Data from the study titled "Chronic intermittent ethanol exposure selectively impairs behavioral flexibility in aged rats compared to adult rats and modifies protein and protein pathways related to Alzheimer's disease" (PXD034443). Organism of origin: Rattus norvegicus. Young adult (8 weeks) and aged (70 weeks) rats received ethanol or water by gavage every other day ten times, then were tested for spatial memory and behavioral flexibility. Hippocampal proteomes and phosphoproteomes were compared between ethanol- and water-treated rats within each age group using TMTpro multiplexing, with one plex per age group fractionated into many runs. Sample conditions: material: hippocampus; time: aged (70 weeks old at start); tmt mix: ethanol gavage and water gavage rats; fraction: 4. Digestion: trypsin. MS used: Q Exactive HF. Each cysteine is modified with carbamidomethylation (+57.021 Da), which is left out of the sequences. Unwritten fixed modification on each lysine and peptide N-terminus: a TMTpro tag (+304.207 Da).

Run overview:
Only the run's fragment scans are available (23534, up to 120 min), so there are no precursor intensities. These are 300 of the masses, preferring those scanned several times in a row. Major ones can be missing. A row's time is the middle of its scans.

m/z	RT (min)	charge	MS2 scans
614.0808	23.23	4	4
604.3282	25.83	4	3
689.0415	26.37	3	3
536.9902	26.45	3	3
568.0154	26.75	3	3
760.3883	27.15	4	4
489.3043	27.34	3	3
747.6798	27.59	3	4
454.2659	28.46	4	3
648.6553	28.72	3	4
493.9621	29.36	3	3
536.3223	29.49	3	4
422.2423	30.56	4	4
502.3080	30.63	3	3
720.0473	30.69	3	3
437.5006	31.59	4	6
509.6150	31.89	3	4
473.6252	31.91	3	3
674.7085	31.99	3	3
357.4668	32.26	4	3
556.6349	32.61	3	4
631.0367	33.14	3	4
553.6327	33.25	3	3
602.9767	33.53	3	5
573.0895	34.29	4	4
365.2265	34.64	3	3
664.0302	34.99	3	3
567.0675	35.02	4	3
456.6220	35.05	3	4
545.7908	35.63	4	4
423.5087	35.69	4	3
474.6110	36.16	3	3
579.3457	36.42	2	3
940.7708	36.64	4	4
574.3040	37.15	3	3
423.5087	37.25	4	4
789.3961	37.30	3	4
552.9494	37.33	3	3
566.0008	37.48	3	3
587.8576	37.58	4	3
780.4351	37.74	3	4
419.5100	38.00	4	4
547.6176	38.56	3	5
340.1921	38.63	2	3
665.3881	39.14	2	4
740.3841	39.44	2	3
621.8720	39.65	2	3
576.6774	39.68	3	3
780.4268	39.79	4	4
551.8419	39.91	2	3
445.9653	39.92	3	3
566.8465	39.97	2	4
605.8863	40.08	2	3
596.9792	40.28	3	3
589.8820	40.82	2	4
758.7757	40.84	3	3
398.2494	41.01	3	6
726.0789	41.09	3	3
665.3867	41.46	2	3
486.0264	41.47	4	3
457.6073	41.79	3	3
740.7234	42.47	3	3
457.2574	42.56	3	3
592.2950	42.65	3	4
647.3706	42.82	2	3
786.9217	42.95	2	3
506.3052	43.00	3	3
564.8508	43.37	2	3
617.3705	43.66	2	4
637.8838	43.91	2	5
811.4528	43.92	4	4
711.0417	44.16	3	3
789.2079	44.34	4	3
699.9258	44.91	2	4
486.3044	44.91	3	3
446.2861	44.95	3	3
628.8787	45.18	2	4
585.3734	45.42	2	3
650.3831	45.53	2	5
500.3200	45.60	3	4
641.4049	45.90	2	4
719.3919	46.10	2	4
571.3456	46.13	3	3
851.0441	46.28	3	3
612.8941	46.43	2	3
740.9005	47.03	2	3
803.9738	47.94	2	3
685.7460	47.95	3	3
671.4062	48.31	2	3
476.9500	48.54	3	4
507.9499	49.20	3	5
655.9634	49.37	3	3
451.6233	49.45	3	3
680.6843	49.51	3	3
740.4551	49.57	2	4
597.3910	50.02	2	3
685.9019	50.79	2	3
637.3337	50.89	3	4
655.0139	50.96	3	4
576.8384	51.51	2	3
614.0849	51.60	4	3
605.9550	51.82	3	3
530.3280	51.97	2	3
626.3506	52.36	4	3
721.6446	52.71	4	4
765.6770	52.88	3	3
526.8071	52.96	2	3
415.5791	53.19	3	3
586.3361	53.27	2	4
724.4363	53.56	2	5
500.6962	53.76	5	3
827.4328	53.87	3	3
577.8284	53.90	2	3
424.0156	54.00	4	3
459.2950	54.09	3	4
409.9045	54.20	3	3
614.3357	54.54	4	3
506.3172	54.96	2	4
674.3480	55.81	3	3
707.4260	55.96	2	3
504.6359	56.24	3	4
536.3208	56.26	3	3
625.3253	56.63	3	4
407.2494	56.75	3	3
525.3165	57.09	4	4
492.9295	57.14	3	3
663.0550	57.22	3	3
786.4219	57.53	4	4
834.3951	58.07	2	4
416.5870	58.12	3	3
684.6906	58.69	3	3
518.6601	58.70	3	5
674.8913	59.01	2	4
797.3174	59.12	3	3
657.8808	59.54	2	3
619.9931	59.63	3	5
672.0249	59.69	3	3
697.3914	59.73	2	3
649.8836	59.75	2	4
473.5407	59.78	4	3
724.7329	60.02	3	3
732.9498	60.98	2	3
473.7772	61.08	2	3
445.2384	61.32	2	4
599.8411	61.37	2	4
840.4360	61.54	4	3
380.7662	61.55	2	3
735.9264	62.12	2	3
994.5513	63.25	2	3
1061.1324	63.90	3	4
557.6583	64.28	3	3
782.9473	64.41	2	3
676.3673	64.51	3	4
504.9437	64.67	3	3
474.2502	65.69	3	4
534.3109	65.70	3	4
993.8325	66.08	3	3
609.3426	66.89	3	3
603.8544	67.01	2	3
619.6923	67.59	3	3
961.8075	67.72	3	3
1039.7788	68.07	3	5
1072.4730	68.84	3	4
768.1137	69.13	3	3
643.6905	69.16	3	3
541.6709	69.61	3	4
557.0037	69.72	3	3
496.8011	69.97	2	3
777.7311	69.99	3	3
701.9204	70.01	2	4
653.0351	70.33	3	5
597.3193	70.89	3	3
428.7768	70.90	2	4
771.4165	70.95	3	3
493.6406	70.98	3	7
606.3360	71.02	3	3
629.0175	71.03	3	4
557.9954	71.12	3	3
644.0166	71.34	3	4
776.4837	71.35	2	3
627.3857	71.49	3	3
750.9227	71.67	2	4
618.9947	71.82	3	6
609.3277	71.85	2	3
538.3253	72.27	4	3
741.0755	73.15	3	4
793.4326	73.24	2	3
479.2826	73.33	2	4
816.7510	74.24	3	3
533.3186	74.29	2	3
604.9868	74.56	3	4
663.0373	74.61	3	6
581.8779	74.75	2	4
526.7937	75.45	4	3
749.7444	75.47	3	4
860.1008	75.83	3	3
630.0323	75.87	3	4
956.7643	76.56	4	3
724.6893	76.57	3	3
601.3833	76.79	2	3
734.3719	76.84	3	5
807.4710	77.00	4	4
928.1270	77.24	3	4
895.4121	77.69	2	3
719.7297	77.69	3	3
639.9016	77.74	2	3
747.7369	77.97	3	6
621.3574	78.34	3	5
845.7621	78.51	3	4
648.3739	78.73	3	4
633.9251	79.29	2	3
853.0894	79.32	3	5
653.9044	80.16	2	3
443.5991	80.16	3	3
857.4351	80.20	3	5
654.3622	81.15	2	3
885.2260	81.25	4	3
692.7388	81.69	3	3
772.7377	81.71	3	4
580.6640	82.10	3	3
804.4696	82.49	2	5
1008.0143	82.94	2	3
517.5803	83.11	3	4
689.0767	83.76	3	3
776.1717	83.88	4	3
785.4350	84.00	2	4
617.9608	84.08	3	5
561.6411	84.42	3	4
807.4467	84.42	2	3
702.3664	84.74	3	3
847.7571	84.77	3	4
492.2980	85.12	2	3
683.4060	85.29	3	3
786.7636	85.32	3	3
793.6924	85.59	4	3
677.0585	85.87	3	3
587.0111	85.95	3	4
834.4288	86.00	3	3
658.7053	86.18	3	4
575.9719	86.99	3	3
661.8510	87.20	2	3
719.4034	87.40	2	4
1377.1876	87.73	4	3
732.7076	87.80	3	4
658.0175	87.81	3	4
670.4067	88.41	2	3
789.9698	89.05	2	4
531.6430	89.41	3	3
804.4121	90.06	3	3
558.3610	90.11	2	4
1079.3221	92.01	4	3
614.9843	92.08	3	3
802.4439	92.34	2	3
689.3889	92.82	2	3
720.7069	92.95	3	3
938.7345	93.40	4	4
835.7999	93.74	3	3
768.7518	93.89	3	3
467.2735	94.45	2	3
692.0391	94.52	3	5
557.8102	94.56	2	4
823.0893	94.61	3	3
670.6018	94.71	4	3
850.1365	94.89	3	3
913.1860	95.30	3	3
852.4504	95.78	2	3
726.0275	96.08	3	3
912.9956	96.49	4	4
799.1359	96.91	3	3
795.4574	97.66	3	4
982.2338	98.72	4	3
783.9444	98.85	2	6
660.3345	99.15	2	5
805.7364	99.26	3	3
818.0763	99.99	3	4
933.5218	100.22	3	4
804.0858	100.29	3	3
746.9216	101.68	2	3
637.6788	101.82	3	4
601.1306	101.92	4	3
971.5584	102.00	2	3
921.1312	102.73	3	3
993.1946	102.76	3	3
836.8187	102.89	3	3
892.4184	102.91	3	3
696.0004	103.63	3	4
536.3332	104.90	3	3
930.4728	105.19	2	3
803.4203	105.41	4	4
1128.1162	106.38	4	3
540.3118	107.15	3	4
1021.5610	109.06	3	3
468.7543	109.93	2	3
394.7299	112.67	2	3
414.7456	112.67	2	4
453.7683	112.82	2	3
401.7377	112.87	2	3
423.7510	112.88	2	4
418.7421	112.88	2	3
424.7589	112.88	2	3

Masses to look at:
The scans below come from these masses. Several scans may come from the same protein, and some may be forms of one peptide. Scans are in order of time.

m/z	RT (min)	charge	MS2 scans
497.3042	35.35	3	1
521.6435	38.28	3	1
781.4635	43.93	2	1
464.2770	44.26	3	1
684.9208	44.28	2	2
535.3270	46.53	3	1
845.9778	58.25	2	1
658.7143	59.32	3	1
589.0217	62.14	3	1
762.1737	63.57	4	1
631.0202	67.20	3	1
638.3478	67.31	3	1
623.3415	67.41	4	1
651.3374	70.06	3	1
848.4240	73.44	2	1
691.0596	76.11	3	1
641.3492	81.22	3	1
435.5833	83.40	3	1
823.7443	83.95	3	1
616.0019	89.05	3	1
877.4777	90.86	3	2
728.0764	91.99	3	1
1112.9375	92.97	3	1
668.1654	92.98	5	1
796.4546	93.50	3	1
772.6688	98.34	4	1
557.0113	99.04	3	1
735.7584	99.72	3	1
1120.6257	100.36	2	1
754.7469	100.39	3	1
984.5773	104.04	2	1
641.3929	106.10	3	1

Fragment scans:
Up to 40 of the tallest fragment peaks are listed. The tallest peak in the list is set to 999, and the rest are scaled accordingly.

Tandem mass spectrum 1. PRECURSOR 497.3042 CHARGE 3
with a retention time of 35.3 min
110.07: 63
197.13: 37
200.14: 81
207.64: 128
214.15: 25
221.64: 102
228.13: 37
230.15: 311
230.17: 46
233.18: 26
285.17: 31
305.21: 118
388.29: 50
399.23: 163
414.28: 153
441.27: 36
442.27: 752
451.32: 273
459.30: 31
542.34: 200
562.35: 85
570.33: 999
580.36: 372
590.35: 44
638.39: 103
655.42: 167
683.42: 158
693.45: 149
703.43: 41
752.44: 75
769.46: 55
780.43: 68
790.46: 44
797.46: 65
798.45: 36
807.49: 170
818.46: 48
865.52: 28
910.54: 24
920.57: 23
Best hit: HQINIEK [very strong, 99%]
Protein: Syntaxin-17 (Stx17, Q9Z158)
Marked peaks: {"451.32": "y1", "580.36": "y2", "693.45": "y3", "807.49": "y4", "920.57": "y5", "442.27": "b1", "221.64": "b1++", "570.33": "b2", "683.42": "b3", "797.46": "b4", "399.23": "b4++", "910.54": "b5", "562.35": "y2-H2O", "790.46": "y4-NH3", "780.43": "b4-NH3", "414.28": "a1", "542.34": "a2", "655.42": "a3", "769.46": "a4", "200.14": "internal IN-CO", "228.13": "internal IN", "110.07": "H immonium", "305.21": "cleaved tag"}

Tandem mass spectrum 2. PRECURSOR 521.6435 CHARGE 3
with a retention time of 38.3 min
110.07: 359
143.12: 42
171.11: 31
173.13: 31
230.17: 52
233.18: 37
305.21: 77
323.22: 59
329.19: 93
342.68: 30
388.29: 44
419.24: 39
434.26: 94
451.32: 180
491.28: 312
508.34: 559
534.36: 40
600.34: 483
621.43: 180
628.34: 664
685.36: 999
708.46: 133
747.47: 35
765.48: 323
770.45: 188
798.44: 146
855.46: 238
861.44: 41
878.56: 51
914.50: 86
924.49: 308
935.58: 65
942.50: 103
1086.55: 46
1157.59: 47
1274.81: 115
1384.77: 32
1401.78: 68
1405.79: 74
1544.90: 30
Best hit: EGHGLGSLGK [very strong, 99%]
Protein: Splicing factor, arginine/serine-rich 14 (Predicted) (Sugp2, A6KA71)
Marked peaks: {"451.32": "y1", "508.34": "y2", "621.43": "y3", "708.46": "y4", "765.48": "y5", "878.56": "y6", "935.58": "y7", "434.26": "b1", "491.28": "b2", "628.34": "b3", "685.36": "b4", "798.44": "b5", "855.46": "b6", "942.50": "b7", "747.47": "y5-H2O", "419.24": "b6-H2O++", "924.49": "b7-H2O", "600.34": "a3", "770.45": "a5", "914.50": "a7", "143.12": "internal GL-CO", "171.11": "internal GL", "110.07": "H immonium", "305.21": "cleaved tag"}

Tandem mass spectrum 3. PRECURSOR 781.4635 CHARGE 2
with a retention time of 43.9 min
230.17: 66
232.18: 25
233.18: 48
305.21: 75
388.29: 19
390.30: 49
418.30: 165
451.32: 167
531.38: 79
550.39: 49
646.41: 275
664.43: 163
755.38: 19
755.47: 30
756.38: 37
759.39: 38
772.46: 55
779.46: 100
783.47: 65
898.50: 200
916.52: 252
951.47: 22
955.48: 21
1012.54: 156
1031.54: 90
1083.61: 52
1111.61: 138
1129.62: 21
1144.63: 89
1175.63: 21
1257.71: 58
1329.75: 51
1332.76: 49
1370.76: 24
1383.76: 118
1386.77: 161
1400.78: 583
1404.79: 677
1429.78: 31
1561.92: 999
Best hit: LLDHDNVK [very strong, 99%]
Protein: Ganglioside-induced differentiation-associated protein 1 (Gdap1, D4A5X7)
Marked peaks: {"451.32": "y1", "550.39": "y2", "664.43": "y3", "779.46": "y4", "916.52": "y5", "1031.54": "y6", "1144.63": "y7", "418.30": "b1", "531.38": "b2", "646.41": "b3", "783.47": "b4", "898.50": "b5", "1012.54": "b6", "1111.61": "b7", "390.30": "a1", "755.47": "a4", "1083.61": "a7", "772.46": "parent-H2O++", "1561.92": "parent", "305.21": "cleaved tag"}

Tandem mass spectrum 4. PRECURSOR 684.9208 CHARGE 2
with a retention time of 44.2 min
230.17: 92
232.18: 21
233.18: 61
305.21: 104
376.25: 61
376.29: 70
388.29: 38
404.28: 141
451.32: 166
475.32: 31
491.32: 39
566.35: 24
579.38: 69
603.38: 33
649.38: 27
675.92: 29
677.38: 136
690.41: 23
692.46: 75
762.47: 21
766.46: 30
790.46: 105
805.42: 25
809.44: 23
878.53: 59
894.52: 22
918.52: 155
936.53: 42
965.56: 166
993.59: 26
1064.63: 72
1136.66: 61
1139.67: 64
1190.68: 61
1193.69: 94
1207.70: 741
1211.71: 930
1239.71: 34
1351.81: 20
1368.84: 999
Best hit: VSGELQK [strong, 95%]
Protein: 14 kDa phosphohistidine phosphatase (Phpt1, A6JT83)
Marked peaks: {"451.32": "y1", "579.38": "y2", "692.46": "y3", "878.53": "y5", "965.56": "y6", "404.28": "b1", "491.32": "b2", "677.38": "b4", "790.46": "b5", "918.52": "b6", "376.29": "a1", "649.38": "a4", "762.47": "a5", "675.92": "parent-H2O++", "1368.84": "parent", "305.21": "cleaved tag"}

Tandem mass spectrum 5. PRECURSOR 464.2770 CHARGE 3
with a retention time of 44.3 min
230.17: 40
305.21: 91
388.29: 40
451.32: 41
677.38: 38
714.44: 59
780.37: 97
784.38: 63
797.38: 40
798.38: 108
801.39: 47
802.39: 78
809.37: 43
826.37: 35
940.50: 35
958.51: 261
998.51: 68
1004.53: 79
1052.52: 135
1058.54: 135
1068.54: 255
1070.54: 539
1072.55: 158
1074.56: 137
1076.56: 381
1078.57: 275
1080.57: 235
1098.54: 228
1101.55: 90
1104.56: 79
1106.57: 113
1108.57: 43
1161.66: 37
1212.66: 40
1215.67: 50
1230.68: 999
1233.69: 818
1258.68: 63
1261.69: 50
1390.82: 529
Best hit: not identified

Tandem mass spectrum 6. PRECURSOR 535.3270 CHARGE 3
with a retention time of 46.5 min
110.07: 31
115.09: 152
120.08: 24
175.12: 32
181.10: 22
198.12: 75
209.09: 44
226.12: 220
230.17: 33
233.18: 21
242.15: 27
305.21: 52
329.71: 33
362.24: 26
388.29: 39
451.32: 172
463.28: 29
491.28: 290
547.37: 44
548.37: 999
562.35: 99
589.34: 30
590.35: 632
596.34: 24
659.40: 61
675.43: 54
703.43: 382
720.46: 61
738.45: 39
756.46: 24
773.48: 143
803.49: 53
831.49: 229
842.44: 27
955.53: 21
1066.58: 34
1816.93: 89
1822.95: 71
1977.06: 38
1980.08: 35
Best hit: GEVLQPQPK [very strong, 99%]
Protein: Catechol-O-methyltransferase domain containing 1 (Comtd1, A0A8I5ZME1)
Marked peaks: {"451.32": "y1", "548.37": "y2", "773.48": "y4", "362.24": "b1", "491.28": "b2", "590.35": "b3", "703.43": "b4", "831.49": "b5", "659.40": "y3-NH3", "756.46": "y4-NH3", "463.28": "a2", "562.35": "a3", "675.43": "a4", "803.49": "a5", "198.12": "internal QP-CO", "226.12": "internal QP", "242.15": "internal LQ", "305.21": "cleaved tag"}

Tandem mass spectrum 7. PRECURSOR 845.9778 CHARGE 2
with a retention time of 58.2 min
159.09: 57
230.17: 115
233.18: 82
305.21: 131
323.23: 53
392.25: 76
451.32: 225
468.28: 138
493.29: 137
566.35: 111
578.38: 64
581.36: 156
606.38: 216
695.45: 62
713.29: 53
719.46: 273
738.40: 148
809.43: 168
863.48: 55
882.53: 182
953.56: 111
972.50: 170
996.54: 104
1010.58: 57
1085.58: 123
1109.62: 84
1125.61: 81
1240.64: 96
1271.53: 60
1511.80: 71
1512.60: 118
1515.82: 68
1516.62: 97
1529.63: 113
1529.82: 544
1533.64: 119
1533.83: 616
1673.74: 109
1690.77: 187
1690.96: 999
Best hit: STILYAGN[+0.9840]DK [very strong, 99%]
Protein: Neurotrimin (Ntm, Q62718) (or a close relative)
Marked peaks: {"451.32": "y1", "566.35": "y2", "738.40": "y4", "809.43": "y5", "972.50": "y6", "1085.58": "y7", "392.25": "b1", "493.29": "b2", "606.38": "b3", "719.46": "b4", "882.53": "b5", "953.56": "b6", "1010.58": "b7", "1125.61": "b8", "1240.64": "b9", "578.38": "a3", "1690.96": "parent", "305.21": "cleaved tag"}

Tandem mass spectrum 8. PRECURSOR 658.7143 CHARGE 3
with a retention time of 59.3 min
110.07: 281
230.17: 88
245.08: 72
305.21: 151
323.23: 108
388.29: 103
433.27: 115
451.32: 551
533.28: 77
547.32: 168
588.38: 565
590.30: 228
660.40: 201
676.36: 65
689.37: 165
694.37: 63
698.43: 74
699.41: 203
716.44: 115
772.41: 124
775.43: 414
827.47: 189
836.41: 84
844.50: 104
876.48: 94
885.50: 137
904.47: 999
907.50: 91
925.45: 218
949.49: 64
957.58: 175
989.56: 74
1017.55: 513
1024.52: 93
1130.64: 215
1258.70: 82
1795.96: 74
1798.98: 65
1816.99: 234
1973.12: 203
Best hit: QNLDEILQQHK [very strong, 99%]
Protein: Nuclear receptor co-repressor 2 (Ncor2, A0A0G2JU91)
Marked peaks: {"451.32": "y1", "588.38": "y2", "716.44": "y3", "844.50": "y4", "957.58": "y5", "433.27": "b1", "547.32": "b2", "660.40": "b3", "775.43": "b4", "904.47": "b5", "1017.55": "b6", "1130.64": "b7", "1258.70": "b8", "698.43": "y3-H2O", "699.41": "y3-NH3", "827.47": "y4-NH3", "876.48": "a5", "989.56": "a6", "245.08": "internal DE", "110.07": "H immonium", "305.21": "cleaved tag"}

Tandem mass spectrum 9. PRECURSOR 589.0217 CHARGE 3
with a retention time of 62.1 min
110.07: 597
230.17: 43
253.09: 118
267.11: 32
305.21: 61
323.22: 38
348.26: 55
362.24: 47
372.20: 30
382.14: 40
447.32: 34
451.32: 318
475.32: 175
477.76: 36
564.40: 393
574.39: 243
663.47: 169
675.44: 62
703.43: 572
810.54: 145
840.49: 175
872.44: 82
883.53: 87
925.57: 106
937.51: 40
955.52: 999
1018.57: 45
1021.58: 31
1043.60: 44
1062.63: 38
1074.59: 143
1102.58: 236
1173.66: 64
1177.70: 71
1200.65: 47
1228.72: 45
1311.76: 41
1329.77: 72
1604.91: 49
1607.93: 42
Best hit: GIVEHDFVIK [very strong, 99%]
Protein: Guanine nucleotide-binding protein subunit alpha-12 (Gna12, Q63210)
Marked peaks: {"451.32": "y1", "564.40": "y2", "663.47": "y3", "810.54": "y4", "925.57": "y5", "1062.63": "y6", "362.24": "b1", "475.32": "b2", "574.39": "b3", "703.43": "b4", "840.49": "b5", "955.52": "b6", "1102.58": "b7", "1173.66": "y7-H2O", "937.51": "b6-H2O", "447.32": "a2", "675.44": "a4", "1074.59": "a7", "253.09": "internal HD", "267.11": "internal EH", "382.14": "internal EHD", "110.07": "H immonium", "305.21": "cleaved tag"}

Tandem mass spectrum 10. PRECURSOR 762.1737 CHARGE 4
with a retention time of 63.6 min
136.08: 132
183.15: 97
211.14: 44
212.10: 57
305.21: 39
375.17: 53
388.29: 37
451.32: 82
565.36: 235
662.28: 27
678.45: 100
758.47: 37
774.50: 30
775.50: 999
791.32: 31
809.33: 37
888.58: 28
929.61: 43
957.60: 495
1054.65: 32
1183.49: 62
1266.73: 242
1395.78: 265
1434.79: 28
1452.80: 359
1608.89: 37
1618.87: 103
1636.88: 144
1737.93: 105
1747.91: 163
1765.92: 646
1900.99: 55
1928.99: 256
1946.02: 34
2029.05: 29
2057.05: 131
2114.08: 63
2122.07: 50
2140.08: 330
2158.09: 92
Best hit: GYKPPDEGPSEYQTIPLNK [very strong, 99%]
Protein: COP9 signalosome complex subunit 5 (Cops5, F7EUU4)
Marked peaks: {"451.32": "y1", "565.36": "y2", "678.45": "y3", "775.50": "y4", "888.58": "y5", "957.60": "b3", "1054.65": "b4", "1266.73": "b6", "1395.78": "b7", "1452.80": "b8", "1636.88": "b10", "1765.92": "b11", "1928.99": "b12", "2057.05": "b13", "2158.09": "b14", "758.47": "y4-NH3", "1434.79": "b8-H2O", "1618.87": "b10-H2O", "1747.91": "b11-H2O", "2140.08": "b14-H2O", "929.61": "a3", "1608.89": "a10", "1737.93": "a11", "1900.99": "a12", "2029.05": "a13", "183.15": "internal IP-CO", "211.14": "internal IP", "136.08": "Y immonium", "305.21": "cleaved tag"}

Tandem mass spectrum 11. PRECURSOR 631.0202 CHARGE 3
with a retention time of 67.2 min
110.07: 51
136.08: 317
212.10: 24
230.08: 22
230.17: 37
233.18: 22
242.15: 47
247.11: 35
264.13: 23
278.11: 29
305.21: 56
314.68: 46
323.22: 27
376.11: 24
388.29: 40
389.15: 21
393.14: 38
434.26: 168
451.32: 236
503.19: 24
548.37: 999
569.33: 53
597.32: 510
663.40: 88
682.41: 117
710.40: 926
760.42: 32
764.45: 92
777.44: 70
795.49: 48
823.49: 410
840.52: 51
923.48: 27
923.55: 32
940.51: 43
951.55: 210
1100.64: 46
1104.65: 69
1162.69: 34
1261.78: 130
Best hit: EYLLQYNDPK [very strong, 99%]
Protein: NADH dehydrogenase [ubiquinone] 1 beta subcomplex subunit 4 (Ndufb4, A0A8I5ZPY8)
Marked peaks: {"451.32": "y1", "548.37": "y2", "663.40": "y3", "777.44": "y4", "940.51": "y5", "434.26": "b1", "597.32": "b2", "710.40": "b3", "823.49": "b4", "951.55": "b5", "760.42": "y4-NH3", "923.48": "y5-NH3", "569.33": "a2", "682.41": "a3", "795.49": "a4", "923.55": "a5", "230.08": "internal ND", "242.15": "internal LQ", "278.11": "internal YN", "393.14": "internal YND", "136.08": "Y immonium", "305.21": "cleaved tag"}

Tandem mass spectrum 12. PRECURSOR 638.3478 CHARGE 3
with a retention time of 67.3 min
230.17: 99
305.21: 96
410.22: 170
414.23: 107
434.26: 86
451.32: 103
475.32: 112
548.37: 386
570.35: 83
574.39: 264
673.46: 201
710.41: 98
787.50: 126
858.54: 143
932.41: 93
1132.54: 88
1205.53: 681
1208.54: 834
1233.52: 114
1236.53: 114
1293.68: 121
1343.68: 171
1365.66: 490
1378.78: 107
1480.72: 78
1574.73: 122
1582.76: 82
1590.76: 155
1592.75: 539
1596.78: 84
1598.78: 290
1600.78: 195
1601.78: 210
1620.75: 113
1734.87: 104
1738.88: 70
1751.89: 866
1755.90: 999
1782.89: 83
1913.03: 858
Best hit: EYLLQYNDPK with a sodium ion in place of a proton (+21.982 Da); the site is not settled [very weak, 25%]
Protein: NADH dehydrogenase [ubiquinone] 1 beta subcomplex subunit 4 (Ndufb4, A0A8I5ZPY8), if the peptide is right
Marked peaks: {"451.32": "y1", "548.37": "y2", "434.26": "b1", "710.41": "b3", "1365.66": "b8", "1913.03": "parent", "305.21": "cleaved tag"}

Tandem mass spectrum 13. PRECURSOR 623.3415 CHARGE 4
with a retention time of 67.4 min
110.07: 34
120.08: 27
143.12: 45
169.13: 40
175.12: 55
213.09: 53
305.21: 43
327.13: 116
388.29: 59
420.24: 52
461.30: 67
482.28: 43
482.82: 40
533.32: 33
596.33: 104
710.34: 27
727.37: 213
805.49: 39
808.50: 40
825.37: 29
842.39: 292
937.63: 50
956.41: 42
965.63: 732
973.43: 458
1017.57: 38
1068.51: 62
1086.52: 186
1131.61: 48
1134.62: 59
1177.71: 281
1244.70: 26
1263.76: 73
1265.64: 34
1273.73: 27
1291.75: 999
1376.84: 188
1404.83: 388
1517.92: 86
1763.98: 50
Best hit: DIKPDNILMDMNGHIR [very strong, 99%]
Protein: Serine/threonine-protein kinase MRCK alpha (Cdc42bpa, O54874)
Marked peaks: {"175.12": "y1", "482.28": "y4", "596.33": "y5", "727.37": "y6", "842.39": "y7", "973.43": "y8", "1086.52": "y9", "420.24": "b1", "533.32": "b2", "965.63": "b3", "1177.71": "b5", "1291.75": "b6", "1404.83": "b7", "1517.92": "b8", "1763.98": "b10", "710.34": "y6-NH3", "825.37": "y7-NH3", "956.41": "y8-NH3", "1068.51": "y9-H2O", "1273.73": "b6-H2O", "937.63": "a3", "1263.76": "a6", "1376.84": "a7", "213.09": "internal PD", "327.13": "internal PDN", "110.07": "H immonium", "305.21": "cleaved tag"}

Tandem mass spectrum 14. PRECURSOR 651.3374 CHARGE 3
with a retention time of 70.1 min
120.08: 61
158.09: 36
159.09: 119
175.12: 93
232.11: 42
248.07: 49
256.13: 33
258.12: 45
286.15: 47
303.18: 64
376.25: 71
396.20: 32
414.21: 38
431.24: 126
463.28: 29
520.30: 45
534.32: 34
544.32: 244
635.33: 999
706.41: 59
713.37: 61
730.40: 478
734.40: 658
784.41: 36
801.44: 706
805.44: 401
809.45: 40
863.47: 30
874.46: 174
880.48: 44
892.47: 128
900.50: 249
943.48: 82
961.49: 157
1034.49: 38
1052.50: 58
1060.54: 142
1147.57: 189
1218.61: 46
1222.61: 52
Best hit: ASGDVASCVAWLQQR [very strong, 99%]
Protein: Spermatogenesis associated 2-like (Spata2L, A0ABK0M6R4)
Marked peaks: {"175.12": "y1", "303.18": "y2", "431.24": "y3", "544.32": "y4", "730.40": "y5", "801.44": "y6", "900.50": "y7", "1060.54": "y8", "1147.57": "y9", "1218.61": "y10", "376.25": "b1", "463.28": "b2", "520.30": "b3", "635.33": "b4", "734.40": "b5", "805.44": "b6", "892.47": "b7", "1052.50": "b8", "1222.61": "b10", "158.09": "y1-NH3", "286.15": "y2-NH3", "414.21": "y3-NH3", "713.37": "y5-NH3", "784.41": "y6-NH3", "874.46": "b7-H2O", "1034.49": "b8-H2O", "706.41": "a5", "248.07": "internal SC", "258.12": "internal AW", "159.09": "W immonium"}

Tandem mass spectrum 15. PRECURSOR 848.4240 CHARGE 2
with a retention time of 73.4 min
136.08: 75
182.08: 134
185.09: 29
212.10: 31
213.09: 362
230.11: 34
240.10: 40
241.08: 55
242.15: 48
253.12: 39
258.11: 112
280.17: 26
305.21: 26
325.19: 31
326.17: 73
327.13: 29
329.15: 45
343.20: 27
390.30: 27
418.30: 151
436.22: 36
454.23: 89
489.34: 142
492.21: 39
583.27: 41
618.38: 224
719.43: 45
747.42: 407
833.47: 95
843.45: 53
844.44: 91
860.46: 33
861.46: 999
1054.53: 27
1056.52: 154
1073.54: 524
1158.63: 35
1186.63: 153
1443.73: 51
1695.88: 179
Best hit: LAEENPDLQEAY [very strong, 99%]
Protein: Ganglioside-induced differentiation-associated protein 1 (Gdap1, D4A5X7)
Marked peaks: {"182.08": "y1", "253.12": "y2", "418.30": "b1", "489.34": "b2", "618.38": "b3", "747.42": "b4", "861.46": "b5", "1073.54": "b7", "1186.63": "b8", "1443.73": "b10", "492.21": "y4-H2O", "843.45": "b5-H2O", "844.44": "b5-NH3", "1056.52": "b7-NH3", "390.30": "a1", "719.43": "a4", "833.47": "a5", "1158.63": "a8", "185.09": "internal PD-CO", "212.10": "internal NP", "213.09": "internal PD", "230.11": "internal QE-CO", "240.10": "internal QE-H2O", "242.15": "internal LQ", "258.11": "internal QE", "326.17": "internal PDL", "327.13": "internal NPD", "329.15": "internal QEA", "454.23": "internal PDLQ", "583.27": "internal PDLQE", "136.08": "Y immonium", "305.21": "cleaved tag"}

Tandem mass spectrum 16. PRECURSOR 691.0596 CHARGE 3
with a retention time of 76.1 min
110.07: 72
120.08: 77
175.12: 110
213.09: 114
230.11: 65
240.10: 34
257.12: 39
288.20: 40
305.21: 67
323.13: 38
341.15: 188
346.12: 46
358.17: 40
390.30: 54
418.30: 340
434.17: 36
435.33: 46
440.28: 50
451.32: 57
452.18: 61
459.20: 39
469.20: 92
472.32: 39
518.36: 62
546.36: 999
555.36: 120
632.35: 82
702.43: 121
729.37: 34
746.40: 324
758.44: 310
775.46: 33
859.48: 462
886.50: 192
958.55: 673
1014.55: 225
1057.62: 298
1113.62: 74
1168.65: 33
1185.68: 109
Best hit: LQPDQQVVINCAIIR [very strong, 99%]
Protein: Vasodilator-stimulated phosphoprotein (Vasp, F7EWC1)
Marked peaks: {"175.12": "y1", "288.20": "y2", "472.32": "y4", "632.35": "y5", "746.40": "y6", "859.48": "y7", "958.55": "y8", "1057.62": "y9", "1185.68": "y10", "418.30": "b1", "546.36": "b2", "758.44": "b4", "886.50": "b5", "1014.55": "b6", "1113.62": "b7", "729.37": "y6-NH3", "1168.65": "y10-NH3", "390.30": "a1", "518.36": "a2", "213.09": "internal PD", "257.12": "internal QQ", "341.15": "internal QPD", "346.12": "internal NCA", "459.20": "internal INCA", "469.20": "internal QPDQ", "305.21": "cleaved tag"}

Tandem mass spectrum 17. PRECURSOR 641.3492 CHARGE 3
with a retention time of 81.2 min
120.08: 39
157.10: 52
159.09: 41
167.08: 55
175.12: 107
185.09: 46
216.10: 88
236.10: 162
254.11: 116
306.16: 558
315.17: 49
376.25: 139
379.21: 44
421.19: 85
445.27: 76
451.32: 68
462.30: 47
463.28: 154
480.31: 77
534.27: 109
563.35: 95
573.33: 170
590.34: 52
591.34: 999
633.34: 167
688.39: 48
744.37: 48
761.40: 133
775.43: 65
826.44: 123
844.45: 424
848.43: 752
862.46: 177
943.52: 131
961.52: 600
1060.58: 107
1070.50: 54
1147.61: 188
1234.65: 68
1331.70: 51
Best hit: ASQPSSVISQVIDMR [very strong, 99%]
Protein: Serine/threonine-protein kinase MRCK alpha (Cdc42bpa, O54874)
Marked peaks: {"175.12": "y1", "306.16": "y2", "421.19": "y3", "534.27": "y4", "633.34": "y5", "761.40": "y6", "848.43": "y7", "1060.58": "y9", "1147.61": "y10", "1234.65": "y11", "1331.70": "y12", "376.25": "b1", "463.28": "b2", "591.34": "b3", "688.39": "b4", "775.43": "b5", "862.46": "b6", "744.37": "y6-NH3", "445.27": "b2-H2O", "573.33": "b3-H2O", "844.45": "b6-H2O", "943.52": "b7-H2O", "563.35": "a3", "961.52": "parent++", "157.10": "internal PS-CO", "167.08": "internal PS-H2O", "185.09": "internal PS", "216.10": "internal SQ", "315.17": "internal SQV"}

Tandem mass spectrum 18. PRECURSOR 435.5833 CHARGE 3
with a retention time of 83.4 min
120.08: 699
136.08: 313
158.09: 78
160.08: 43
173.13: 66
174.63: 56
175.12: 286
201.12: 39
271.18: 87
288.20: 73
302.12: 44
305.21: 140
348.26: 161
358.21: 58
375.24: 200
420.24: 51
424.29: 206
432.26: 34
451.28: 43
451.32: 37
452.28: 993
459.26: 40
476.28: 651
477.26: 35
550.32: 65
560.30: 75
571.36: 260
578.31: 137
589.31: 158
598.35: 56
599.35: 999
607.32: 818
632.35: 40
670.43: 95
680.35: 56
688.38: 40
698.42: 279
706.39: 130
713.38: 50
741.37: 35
Best hit: FFVMTSLR [very strong, 99%]
Protein: Tricarboxylate transport protein, mitochondrial (Slc25a1, P32089)
Marked peaks: {"175.12": "y1", "288.20": "y2", "375.24": "y3", "476.28": "y4", "607.32": "y5", "706.39": "y6", "452.28": "b1", "599.35": "b2", "698.42": "b3", "158.09": "y1-NH3", "271.18": "y2-NH3", "358.21": "y3-NH3", "459.26": "y4-NH3", "589.31": "y5-H2O", "688.38": "y6-H2O", "424.29": "a1", "571.36": "a2", "670.43": "a3", "173.13": "internal SL-CO", "201.12": "internal SL", "120.08": "F immonium", "305.21": "cleaved tag"}

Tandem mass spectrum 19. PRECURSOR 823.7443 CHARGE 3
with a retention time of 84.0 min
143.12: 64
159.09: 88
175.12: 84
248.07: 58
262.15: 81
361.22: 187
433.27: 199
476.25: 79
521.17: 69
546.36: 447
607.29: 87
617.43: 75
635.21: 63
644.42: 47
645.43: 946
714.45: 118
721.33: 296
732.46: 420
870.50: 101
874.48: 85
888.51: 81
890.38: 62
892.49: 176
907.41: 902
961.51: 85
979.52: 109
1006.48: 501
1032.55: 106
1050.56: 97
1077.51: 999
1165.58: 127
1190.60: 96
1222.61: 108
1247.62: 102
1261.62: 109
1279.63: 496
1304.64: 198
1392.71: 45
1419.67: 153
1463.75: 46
Best hit: QLVSCSADGGIAVWNMDVSR [very strong, 99%]
Protein: WD repeat and FYVE domain-containing protein 1 (Wdfy1, A0A0G2K3L8)
Marked peaks: {"175.12": "y1", "262.15": "y2", "361.22": "y3", "476.25": "y4", "607.29": "y5", "721.33": "y6", "907.41": "y7", "1006.48": "y8", "1077.51": "y9", "1190.60": "y10", "1247.62": "y11", "1304.64": "y12", "1419.67": "y13", "433.27": "b1", "546.36": "b2", "645.43": "b3", "732.46": "b4", "892.49": "b5", "979.52": "b6", "1050.56": "b7", "1165.58": "b8", "1222.61": "b9", "1279.63": "b10", "1392.71": "b11", "1463.75": "b12", "890.38": "y7-NH3", "714.45": "b4-H2O", "874.48": "b5-H2O", "961.51": "b6-H2O", "1032.55": "b7-H2O", "1261.62": "b10-H2O", "617.43": "a3", "248.07": "internal SC", "159.09": "W immonium"}

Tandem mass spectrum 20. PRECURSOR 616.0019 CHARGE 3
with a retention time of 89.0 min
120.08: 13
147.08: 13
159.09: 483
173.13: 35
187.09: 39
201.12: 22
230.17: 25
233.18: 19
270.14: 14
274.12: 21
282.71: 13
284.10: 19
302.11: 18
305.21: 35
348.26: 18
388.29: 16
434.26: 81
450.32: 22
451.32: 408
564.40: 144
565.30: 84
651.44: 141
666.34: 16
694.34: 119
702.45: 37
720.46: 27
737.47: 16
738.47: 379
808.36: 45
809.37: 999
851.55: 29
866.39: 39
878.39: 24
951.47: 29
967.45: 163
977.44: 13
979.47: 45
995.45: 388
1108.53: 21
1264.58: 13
Best hit: EMEDWISSLK [very strong, 99%]
Protein: Diacylglycerol kinase (Dgkh, D3ZSZ6)
Marked peaks: {"451.32": "y1", "564.40": "y2", "282.71": "y2++", "651.44": "y3", "738.47": "y4", "851.55": "y5", "434.26": "b1", "565.30": "b2", "694.34": "b3", "809.37": "b4", "995.45": "b5", "1108.53": "b6", "720.46": "y4-H2O", "977.44": "b5-H2O", "1264.58": "b8-H2O", "666.34": "a3", "967.45": "a5", "173.13": "internal IS-CO", "201.12": "internal IS", "274.12": "internal DW-CO", "302.11": "internal DW", "159.09": "W immonium", "305.21": "cleaved tag"}

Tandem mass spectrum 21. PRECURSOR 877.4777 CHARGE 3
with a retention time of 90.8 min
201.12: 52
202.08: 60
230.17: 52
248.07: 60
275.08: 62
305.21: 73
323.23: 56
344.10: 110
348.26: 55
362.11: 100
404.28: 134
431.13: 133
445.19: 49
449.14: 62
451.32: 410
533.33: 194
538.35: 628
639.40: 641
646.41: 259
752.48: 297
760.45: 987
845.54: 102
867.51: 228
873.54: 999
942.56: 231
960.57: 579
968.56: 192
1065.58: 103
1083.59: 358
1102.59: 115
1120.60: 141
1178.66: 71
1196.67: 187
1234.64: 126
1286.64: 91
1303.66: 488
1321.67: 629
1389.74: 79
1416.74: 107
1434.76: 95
Best hit: VELNISCNSLLDTDLTSK [very strong, 99%]
Protein: Copine 3 (Cpne3, D3ZLA3)
Marked peaks: {"451.32": "y1", "538.35": "y2", "639.40": "y3", "752.48": "y4", "867.51": "y5", "968.56": "y6", "1083.59": "y7", "1196.67": "y8", "404.28": "b1", "533.33": "b2", "646.41": "b3", "760.45": "b4", "873.54": "b5", "960.57": "b6", "1120.60": "b7", "1234.64": "b8", "1321.67": "b9", "1434.76": "b10", "1065.58": "y7-H2O", "1178.66": "y8-H2O", "942.56": "b6-H2O", "1102.59": "b7-H2O", "1303.66": "b9-H2O", "1416.74": "b10-H2O", "845.54": "a5", "201.12": "internal IS", "202.08": "internal NS", "248.07": "internal SC", "275.08": "internal CN", "344.10": "internal SCN-H2O", "362.11": "internal SCN", "445.19": "internal LDTD", "449.14": "internal SCNS", "305.21": "cleaved tag"}

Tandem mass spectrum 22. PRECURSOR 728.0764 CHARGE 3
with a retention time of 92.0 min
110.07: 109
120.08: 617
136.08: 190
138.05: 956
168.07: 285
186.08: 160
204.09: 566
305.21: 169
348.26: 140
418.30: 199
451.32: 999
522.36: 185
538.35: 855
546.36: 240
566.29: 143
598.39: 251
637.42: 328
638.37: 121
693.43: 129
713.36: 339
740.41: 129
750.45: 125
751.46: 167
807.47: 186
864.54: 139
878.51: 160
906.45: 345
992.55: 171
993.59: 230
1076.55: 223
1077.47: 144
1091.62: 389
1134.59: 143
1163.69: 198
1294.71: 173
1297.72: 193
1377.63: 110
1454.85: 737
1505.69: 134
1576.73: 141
Best hit: VGSDQDLGIELLNVLHR [strong, 90%]
Protein: HEAT repeat containing 5A (Heatr5a, A0ABK0LG41)
Marked peaks: {"638.37": "y5", "751.46": "y6", "864.54": "y7", "993.59": "y8", "1163.69": "y10", "906.45": "b6", "1076.55": "b8", "1091.62": "parent++", "110.07": "H immonium", "305.21": "cleaved tag"}

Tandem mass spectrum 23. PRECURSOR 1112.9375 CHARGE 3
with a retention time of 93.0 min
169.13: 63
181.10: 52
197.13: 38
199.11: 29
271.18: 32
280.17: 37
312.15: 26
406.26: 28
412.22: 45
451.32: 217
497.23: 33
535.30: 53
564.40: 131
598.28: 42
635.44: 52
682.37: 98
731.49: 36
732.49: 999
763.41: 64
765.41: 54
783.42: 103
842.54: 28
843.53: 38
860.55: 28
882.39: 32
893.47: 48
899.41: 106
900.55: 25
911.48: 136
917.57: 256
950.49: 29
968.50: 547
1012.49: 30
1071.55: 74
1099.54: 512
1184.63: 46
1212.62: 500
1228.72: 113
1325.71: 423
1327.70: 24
Best hit: TEFTQGMILPTVNGESVDPVGQPALK [very strong, 99%]
Protein: Activator of 90 kDa heat shock protein ATPase homolog 1 (Ahsa1, M0R811)
Marked peaks: {"451.32": "y1", "564.40": "y2", "635.44": "y3", "732.49": "y4", "860.55": "y5", "917.57": "y6", "1228.72": "y9", "406.26": "b1", "535.30": "b2", "682.37": "b3", "783.42": "b4", "911.48": "b5", "968.50": "b6", "1099.54": "b7", "1212.62": "b8", "1325.71": "b9", "843.53": "y5-NH3", "900.55": "y6-NH3", "765.41": "b4-H2O", "893.47": "b5-H2O", "950.49": "b6-H2O", "1071.55": "a7", "1184.63": "a8", "169.13": "internal PV-CO", "181.10": "internal PT-H2O", "197.13": "internal PV", "199.11": "internal PT", "312.15": "internal VDP", "412.22": "internal PTVN", "598.28": "internal PTVNGE"}

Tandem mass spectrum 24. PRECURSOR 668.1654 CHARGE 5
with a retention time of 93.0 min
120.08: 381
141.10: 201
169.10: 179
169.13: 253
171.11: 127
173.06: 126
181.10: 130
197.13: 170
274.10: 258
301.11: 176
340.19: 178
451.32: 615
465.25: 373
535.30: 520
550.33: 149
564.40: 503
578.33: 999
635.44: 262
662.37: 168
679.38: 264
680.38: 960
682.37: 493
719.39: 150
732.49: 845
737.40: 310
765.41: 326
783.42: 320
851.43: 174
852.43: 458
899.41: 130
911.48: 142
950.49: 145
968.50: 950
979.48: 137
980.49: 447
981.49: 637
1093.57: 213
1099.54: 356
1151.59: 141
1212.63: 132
Same neutral mass as scan 23, in a different charge state and at about the same time. Shared peaks include that scan's b5, b6, b7, b8, y1, y2, y3 and y4.
Best hit: TEFTQGMILPTVNGESVDPVGQPALK [strong, 90%]
Protein: Activator of 90 kDa heat shock protein ATPase homolog 1 (Ahsa1, M0R811)
Marked peaks: {"451.32": "y1", "564.40": "y2", "635.44": "y3", "732.49": "y4", "535.30": "b2", "682.37": "b3", "783.42": "b4", "911.48": "b5", "968.50": "b6", "1099.54": "b7", "1212.63": "b8", "765.41": "b4-H2O", "950.49": "b6-H2O", "141.10": "internal PA-CO", "169.10": "internal PA", "169.13": "internal PV-CO", "197.13": "internal PV", "274.10": "internal GES", "301.11": "internal NGE", "120.08": "F immonium"}

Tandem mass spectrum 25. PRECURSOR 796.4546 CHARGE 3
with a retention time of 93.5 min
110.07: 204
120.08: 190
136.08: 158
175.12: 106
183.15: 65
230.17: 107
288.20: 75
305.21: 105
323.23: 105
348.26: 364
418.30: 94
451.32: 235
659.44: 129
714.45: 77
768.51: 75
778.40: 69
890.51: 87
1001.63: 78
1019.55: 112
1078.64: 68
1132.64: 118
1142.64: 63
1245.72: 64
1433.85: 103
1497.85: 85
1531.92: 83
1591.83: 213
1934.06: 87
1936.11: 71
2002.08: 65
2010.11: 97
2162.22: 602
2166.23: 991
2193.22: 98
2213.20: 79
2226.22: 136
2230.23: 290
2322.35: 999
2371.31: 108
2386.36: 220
Best hit: M[+15.9949]KEEIIEVFVQELR [strong, 90%]
Protein: Vasodilator-stimulated phosphoprotein (Vasp, F7EWC1)
Marked peaks: {"175.12": "y1", "288.20": "y2", "890.51": "y7", "1019.55": "y8", "1132.64": "y9", "1245.72": "y10", "1936.11": "y13", "1142.64": "b4", "1497.85": "b7", "1078.64": "b4-CH4SO", "1433.85": "b7-CH4SO", "120.08": "F immonium", "305.21": "cleaved tag"}

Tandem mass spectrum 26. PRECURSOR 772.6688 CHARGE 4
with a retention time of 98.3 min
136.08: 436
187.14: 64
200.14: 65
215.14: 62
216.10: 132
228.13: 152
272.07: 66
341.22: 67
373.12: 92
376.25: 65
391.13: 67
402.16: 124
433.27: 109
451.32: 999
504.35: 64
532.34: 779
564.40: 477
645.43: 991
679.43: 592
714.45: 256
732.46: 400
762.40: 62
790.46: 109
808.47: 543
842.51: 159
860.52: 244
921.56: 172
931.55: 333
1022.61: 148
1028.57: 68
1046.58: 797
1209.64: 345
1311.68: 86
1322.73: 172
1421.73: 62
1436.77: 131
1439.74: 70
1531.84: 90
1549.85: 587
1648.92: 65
Best hit: AGVLSQADYLNLVQCETLEDLK [very strong, 99%]
Protein: V-type proton ATPase subunit (Atp6v0d1, Q5M7T6)
Marked peaks: {"451.32": "y1", "564.40": "y2", "679.43": "y3", "808.47": "y4", "921.56": "y5", "1022.61": "y6", "1311.68": "y8", "1439.74": "y9", "376.25": "b1", "433.27": "b2", "532.34": "b3", "645.43": "b4", "732.46": "b5", "860.52": "b6", "931.55": "b7", "1046.58": "b8", "1209.64": "b9", "1322.73": "b10", "1436.77": "b11", "1549.85": "b12", "1648.92": "b13", "790.46": "y4-H2O", "1421.73": "y9-H2O", "714.45": "b5-H2O", "842.51": "b6-H2O", "1028.57": "b8-H2O", "1531.84": "b12-H2O", "504.35": "a3", "187.14": "internal TL-CO", "200.14": "internal LN-CO", "215.14": "internal TL", "216.10": "internal SQ", "228.13": "internal LN", "341.22": "internal LNL", "373.12": "internal CET-H2O", "391.13": "internal CET", "402.16": "internal SQAD", "136.08": "Y immonium"}

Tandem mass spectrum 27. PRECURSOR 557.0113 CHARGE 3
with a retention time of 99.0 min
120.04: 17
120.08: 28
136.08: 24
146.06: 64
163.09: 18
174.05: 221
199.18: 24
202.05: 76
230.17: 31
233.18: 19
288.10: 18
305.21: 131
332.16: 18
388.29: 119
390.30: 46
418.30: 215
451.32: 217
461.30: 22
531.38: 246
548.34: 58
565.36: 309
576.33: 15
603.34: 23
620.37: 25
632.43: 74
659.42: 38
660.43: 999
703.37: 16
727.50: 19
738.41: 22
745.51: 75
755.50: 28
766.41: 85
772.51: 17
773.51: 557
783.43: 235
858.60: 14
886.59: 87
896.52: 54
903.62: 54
Best hit: LLELLW[+31.9898]NK [strong, 90%]
Protein: COP9 signalosome complex subunit 5 (Cops5, F7EUU4)
Marked peaks: {"451.32": "y1", "565.36": "y2", "783.43": "y3", "896.52": "y4", "418.30": "b1", "531.38": "b2", "660.43": "b3", "773.51": "b4", "886.59": "b5", "548.34": "y2-NH3", "766.41": "y3-NH3", "755.50": "b4-H2O", "390.30": "a1", "632.43": "a3", "745.51": "a4", "858.60": "a5", "332.16": "internal LW[+31.9898]", "305.21": "cleaved tag"}

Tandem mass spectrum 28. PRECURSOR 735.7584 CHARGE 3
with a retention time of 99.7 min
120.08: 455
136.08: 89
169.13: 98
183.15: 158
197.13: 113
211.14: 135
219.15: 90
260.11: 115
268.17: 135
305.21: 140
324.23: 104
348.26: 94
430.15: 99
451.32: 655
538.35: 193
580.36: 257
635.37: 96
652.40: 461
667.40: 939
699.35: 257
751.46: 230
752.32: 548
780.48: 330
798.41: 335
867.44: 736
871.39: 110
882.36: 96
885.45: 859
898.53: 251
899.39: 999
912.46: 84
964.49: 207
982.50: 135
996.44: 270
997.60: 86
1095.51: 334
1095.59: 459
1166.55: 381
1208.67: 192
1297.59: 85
Best hit: SFCVSPLLVFVNSK [very strong, 99%]
Protein: Diacylglycerol kinase (Dgkh, D3ZSZ6)
Marked peaks: {"451.32": "y1", "538.35": "y2", "652.40": "y3", "751.46": "y4", "898.53": "y5", "997.60": "y6", "699.35": "b3", "798.41": "b4", "885.45": "b5", "982.50": "b6", "1095.59": "b7", "1208.67": "b8", "635.37": "y3-NH3", "867.44": "b5-H2O", "964.49": "b6-H2O", "183.15": "internal PL-CO", "211.14": "internal PL", "260.11": "internal CV", "324.23": "internal PLL", "120.08": "F immonium", "305.21": "cleaved tag"}

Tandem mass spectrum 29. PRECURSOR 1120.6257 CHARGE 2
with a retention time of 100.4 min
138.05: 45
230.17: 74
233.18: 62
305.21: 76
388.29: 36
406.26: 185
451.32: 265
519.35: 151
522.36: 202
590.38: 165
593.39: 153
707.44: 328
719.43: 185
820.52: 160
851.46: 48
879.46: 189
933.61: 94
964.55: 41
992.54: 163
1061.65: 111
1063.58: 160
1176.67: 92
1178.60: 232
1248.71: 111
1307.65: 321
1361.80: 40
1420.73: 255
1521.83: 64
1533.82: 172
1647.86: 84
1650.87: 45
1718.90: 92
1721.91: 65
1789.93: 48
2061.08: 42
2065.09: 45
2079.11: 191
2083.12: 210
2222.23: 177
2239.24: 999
Best hit: TIAECLADELINAAK [very strong, 99%]
Protein: Small ribosomal subunit protein uS7 (Rps5, F7FP79)
Marked peaks: {"451.32": "y1", "522.36": "y2", "593.39": "y3", "707.44": "y4", "820.52": "y5", "933.61": "y6", "1248.71": "y9", "1361.80": "y10", "1521.83": "y11", "1650.87": "y12", "1721.91": "y13", "406.26": "b1", "519.35": "b2", "590.38": "b3", "719.43": "b4", "879.46": "b5", "992.54": "b6", "1063.58": "b7", "1178.60": "b8", "1307.65": "b9", "1420.73": "b10", "1533.82": "b11", "1647.86": "b12", "1718.90": "b13", "1789.93": "b14", "851.46": "a5", "964.55": "a6", "305.21": "cleaved tag"}

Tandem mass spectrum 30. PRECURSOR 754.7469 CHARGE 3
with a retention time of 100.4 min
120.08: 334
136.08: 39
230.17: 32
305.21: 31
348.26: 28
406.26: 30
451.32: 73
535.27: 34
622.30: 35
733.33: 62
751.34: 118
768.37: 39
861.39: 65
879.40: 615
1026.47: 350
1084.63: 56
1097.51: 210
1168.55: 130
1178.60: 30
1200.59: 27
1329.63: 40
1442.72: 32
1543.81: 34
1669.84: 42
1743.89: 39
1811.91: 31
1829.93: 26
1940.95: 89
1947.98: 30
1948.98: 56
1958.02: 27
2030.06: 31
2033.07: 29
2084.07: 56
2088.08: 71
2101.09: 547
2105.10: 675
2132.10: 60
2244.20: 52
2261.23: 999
Best hit: TIAECLADELINAAK with a sodium ion in place of a proton (+21.982 Da) (unlocalised) [weak, 40%]
Protein: Small ribosomal subunit protein uS7 (Rps5, F7FP79), if the peptide is right
Marked peaks: {"451.32": "y1", "1084.63": "y7", "1543.81": "y11", "1743.89": "y13", "406.26": "b1", "1178.60": "b8", "1329.63": "b9", "1442.72": "b10", "1669.84": "b12", "1811.91": "b14", "305.21": "cleaved tag"}

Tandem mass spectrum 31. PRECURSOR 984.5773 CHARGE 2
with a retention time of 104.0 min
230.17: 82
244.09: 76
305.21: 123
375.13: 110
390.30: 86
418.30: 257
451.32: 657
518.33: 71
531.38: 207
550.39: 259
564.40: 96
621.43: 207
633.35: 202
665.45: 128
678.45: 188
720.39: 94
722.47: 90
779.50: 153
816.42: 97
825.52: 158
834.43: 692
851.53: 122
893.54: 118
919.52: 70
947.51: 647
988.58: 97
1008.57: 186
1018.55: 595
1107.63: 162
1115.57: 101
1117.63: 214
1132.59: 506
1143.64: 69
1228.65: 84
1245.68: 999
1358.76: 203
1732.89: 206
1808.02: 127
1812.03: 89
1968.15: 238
Best hit: LIFFYEWTIK [very strong, 99%]
Protein: Activator of 90 kDa heat shock protein ATPase homolog 1 (Ahsa1, M0R811)
Marked peaks: {"451.32": "y1", "564.40": "y2", "665.45": "y3", "851.53": "y4", "1143.64": "y6", "418.30": "b1", "531.38": "b2", "678.45": "b3", "825.52": "b4", "988.58": "b5", "1117.63": "b6", "390.30": "a1", "1968.15": "parent", "305.21": "cleaved tag"}

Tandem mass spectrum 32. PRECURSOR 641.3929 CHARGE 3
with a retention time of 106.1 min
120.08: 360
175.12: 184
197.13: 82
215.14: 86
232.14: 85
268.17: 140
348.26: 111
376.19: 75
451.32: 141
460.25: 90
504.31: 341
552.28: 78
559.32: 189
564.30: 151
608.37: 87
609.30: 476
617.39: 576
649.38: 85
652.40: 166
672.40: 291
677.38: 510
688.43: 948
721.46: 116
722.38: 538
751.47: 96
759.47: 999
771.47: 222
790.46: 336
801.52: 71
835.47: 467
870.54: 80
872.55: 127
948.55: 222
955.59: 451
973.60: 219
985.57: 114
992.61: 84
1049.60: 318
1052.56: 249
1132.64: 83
Best hit: AQLAAITLIIGTFER isolated at M+1 [strong, 90%]
Marked peaks: {"175.12": "y1", "552.28": "y4", "609.30": "y5", "722.38": "y6", "835.47": "y7", "948.55": "y8", "1049.60": "y9", "504.31": "b2", "617.39": "b3", "688.43": "b4", "759.47": "b5", "872.55": "b6", "973.60": "b7", "955.59": "b7-H2O", "348.26": "a1", "197.13": "internal IT-H2O", "215.14": "internal IT", "120.08": "F immonium"}

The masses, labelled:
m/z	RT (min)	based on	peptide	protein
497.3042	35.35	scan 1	HQINIEK	Stx17
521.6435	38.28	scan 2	EGHGLGSLGK	Sugp2
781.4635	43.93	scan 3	LLDHDNVK	Gdap1
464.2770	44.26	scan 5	not assigned	-
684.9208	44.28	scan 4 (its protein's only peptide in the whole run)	VSGELQK	Phpt1 (rests on one peptide)
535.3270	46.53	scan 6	GEVLQPQPK	Comtd1
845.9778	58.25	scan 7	STILYAGN[+0.9840]DK	Ntm (or a close relative)
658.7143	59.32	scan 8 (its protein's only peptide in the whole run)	QNLDEILQQHK	Ncor2 (rests on one peptide)
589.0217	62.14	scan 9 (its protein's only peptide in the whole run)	GIVEHDFVIK	Gna12 (rests on one peptide)
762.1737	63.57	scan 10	GYKPPDEGPSEYQTIPLNK	Cops5
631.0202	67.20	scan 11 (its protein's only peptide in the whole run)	EYLLQYNDPK	Ndufb4 (rests on one peptide)
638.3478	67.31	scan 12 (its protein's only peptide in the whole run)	EYLLQYNDPK with a sodium ion in place of a proton (+21.982 Da) (unlocalised) (only a guess)	Ndufb4, if the peptide is right (rests on one peptide)
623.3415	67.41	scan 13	DIKPDNILMDMNGHIR	Cdc42bpa
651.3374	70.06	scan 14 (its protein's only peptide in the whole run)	ASGDVASCVAWLQQR	Spata2L (rests on one peptide)
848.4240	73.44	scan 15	LAEENPDLQEAY	Gdap1
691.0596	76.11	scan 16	LQPDQQVVINCAIIR	Vasp
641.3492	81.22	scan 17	ASQPSSVISQVIDMR	Cdc42bpa
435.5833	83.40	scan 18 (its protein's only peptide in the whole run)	FFVMTSLR	Slc25a1 (rests on one peptide)
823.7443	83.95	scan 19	QLVSCSADGGIAVWNMDVSR	Wdfy1
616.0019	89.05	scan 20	EMEDWISSLK	Dgkh
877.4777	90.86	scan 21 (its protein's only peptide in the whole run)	VELNISCNSLLDTDLTSK	Cpne3 (rests on one peptide)
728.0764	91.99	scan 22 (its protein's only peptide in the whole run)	VGSDQDLGIELLNVLHR	Heatr5a (rests on one peptide)
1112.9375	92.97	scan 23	TEFTQGMILPTVNGESVDPVGQPALK	Ahsa1
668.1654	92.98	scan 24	TEFTQGMILPTVNGESVDPVGQPALK	Ahsa1
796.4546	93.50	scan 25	M[+15.9949]KEEIIEVFVQELR	Vasp
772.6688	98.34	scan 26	AGVLSQADYLNLVQCETLEDLK	Atp6v0d1
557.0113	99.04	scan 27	LLELLW[+31.9898]NK	Cops5
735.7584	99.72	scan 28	SFCVSPLLVFVNSK	Dgkh
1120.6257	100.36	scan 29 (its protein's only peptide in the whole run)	TIAECLADELINAAK	Rps5 (rests on one peptide)
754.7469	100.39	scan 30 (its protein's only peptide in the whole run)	TIAECLADELINAAK + a sodium ion in place of a proton (+21.982 Da) (site open) (only a guess)	Rps5, if the peptide is right (rests on one peptide)
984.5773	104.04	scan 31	LIFFYEWTIK	Ahsa1
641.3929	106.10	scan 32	AQLAAITLIIGTFER isolated at M+1	-

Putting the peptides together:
- Scans 3 and 15: 2 peptides of Ganglioside-induced differentiation-associated protein 1 (Gdap1, D4A5X7). These scans cover residues 238-249 and 260-267 of its 422 residues.
- Scans 10 and 27: 2 peptides of COP9 signalosome complex subunit 5 (Cops5, F7EUU4). These scans cover residues 247-265 and 292-299 of its 389 residues.
- Scans 13 and 17: 2 peptides of Serine/threonine-protein kinase MRCK alpha (Cdc42bpa, O54874). These scans cover residues 201-216 and 1123-1137 of its 1732 residues.
- Scans 16 and 25: 2 peptides of Vasodilator-stimulated phosphoprotein (Vasp, F7EWC1). These scans cover residues 129-143 and 433-446 of its 451 residues.
- Scans 20 and 28: 2 peptides of Diacylglycerol kinase (Dgkh, D3ZSZ6). These scans cover residues 336-345 and 518-531 of its 1404 residues.
- Scans 23, 24 and 31: 2 peptides of Activator of 90 kDa heat shock protein ATPase homolog 1 (Ahsa1, M0R811). These scans cover residues 77-86 and 157-182 of its 338 residues.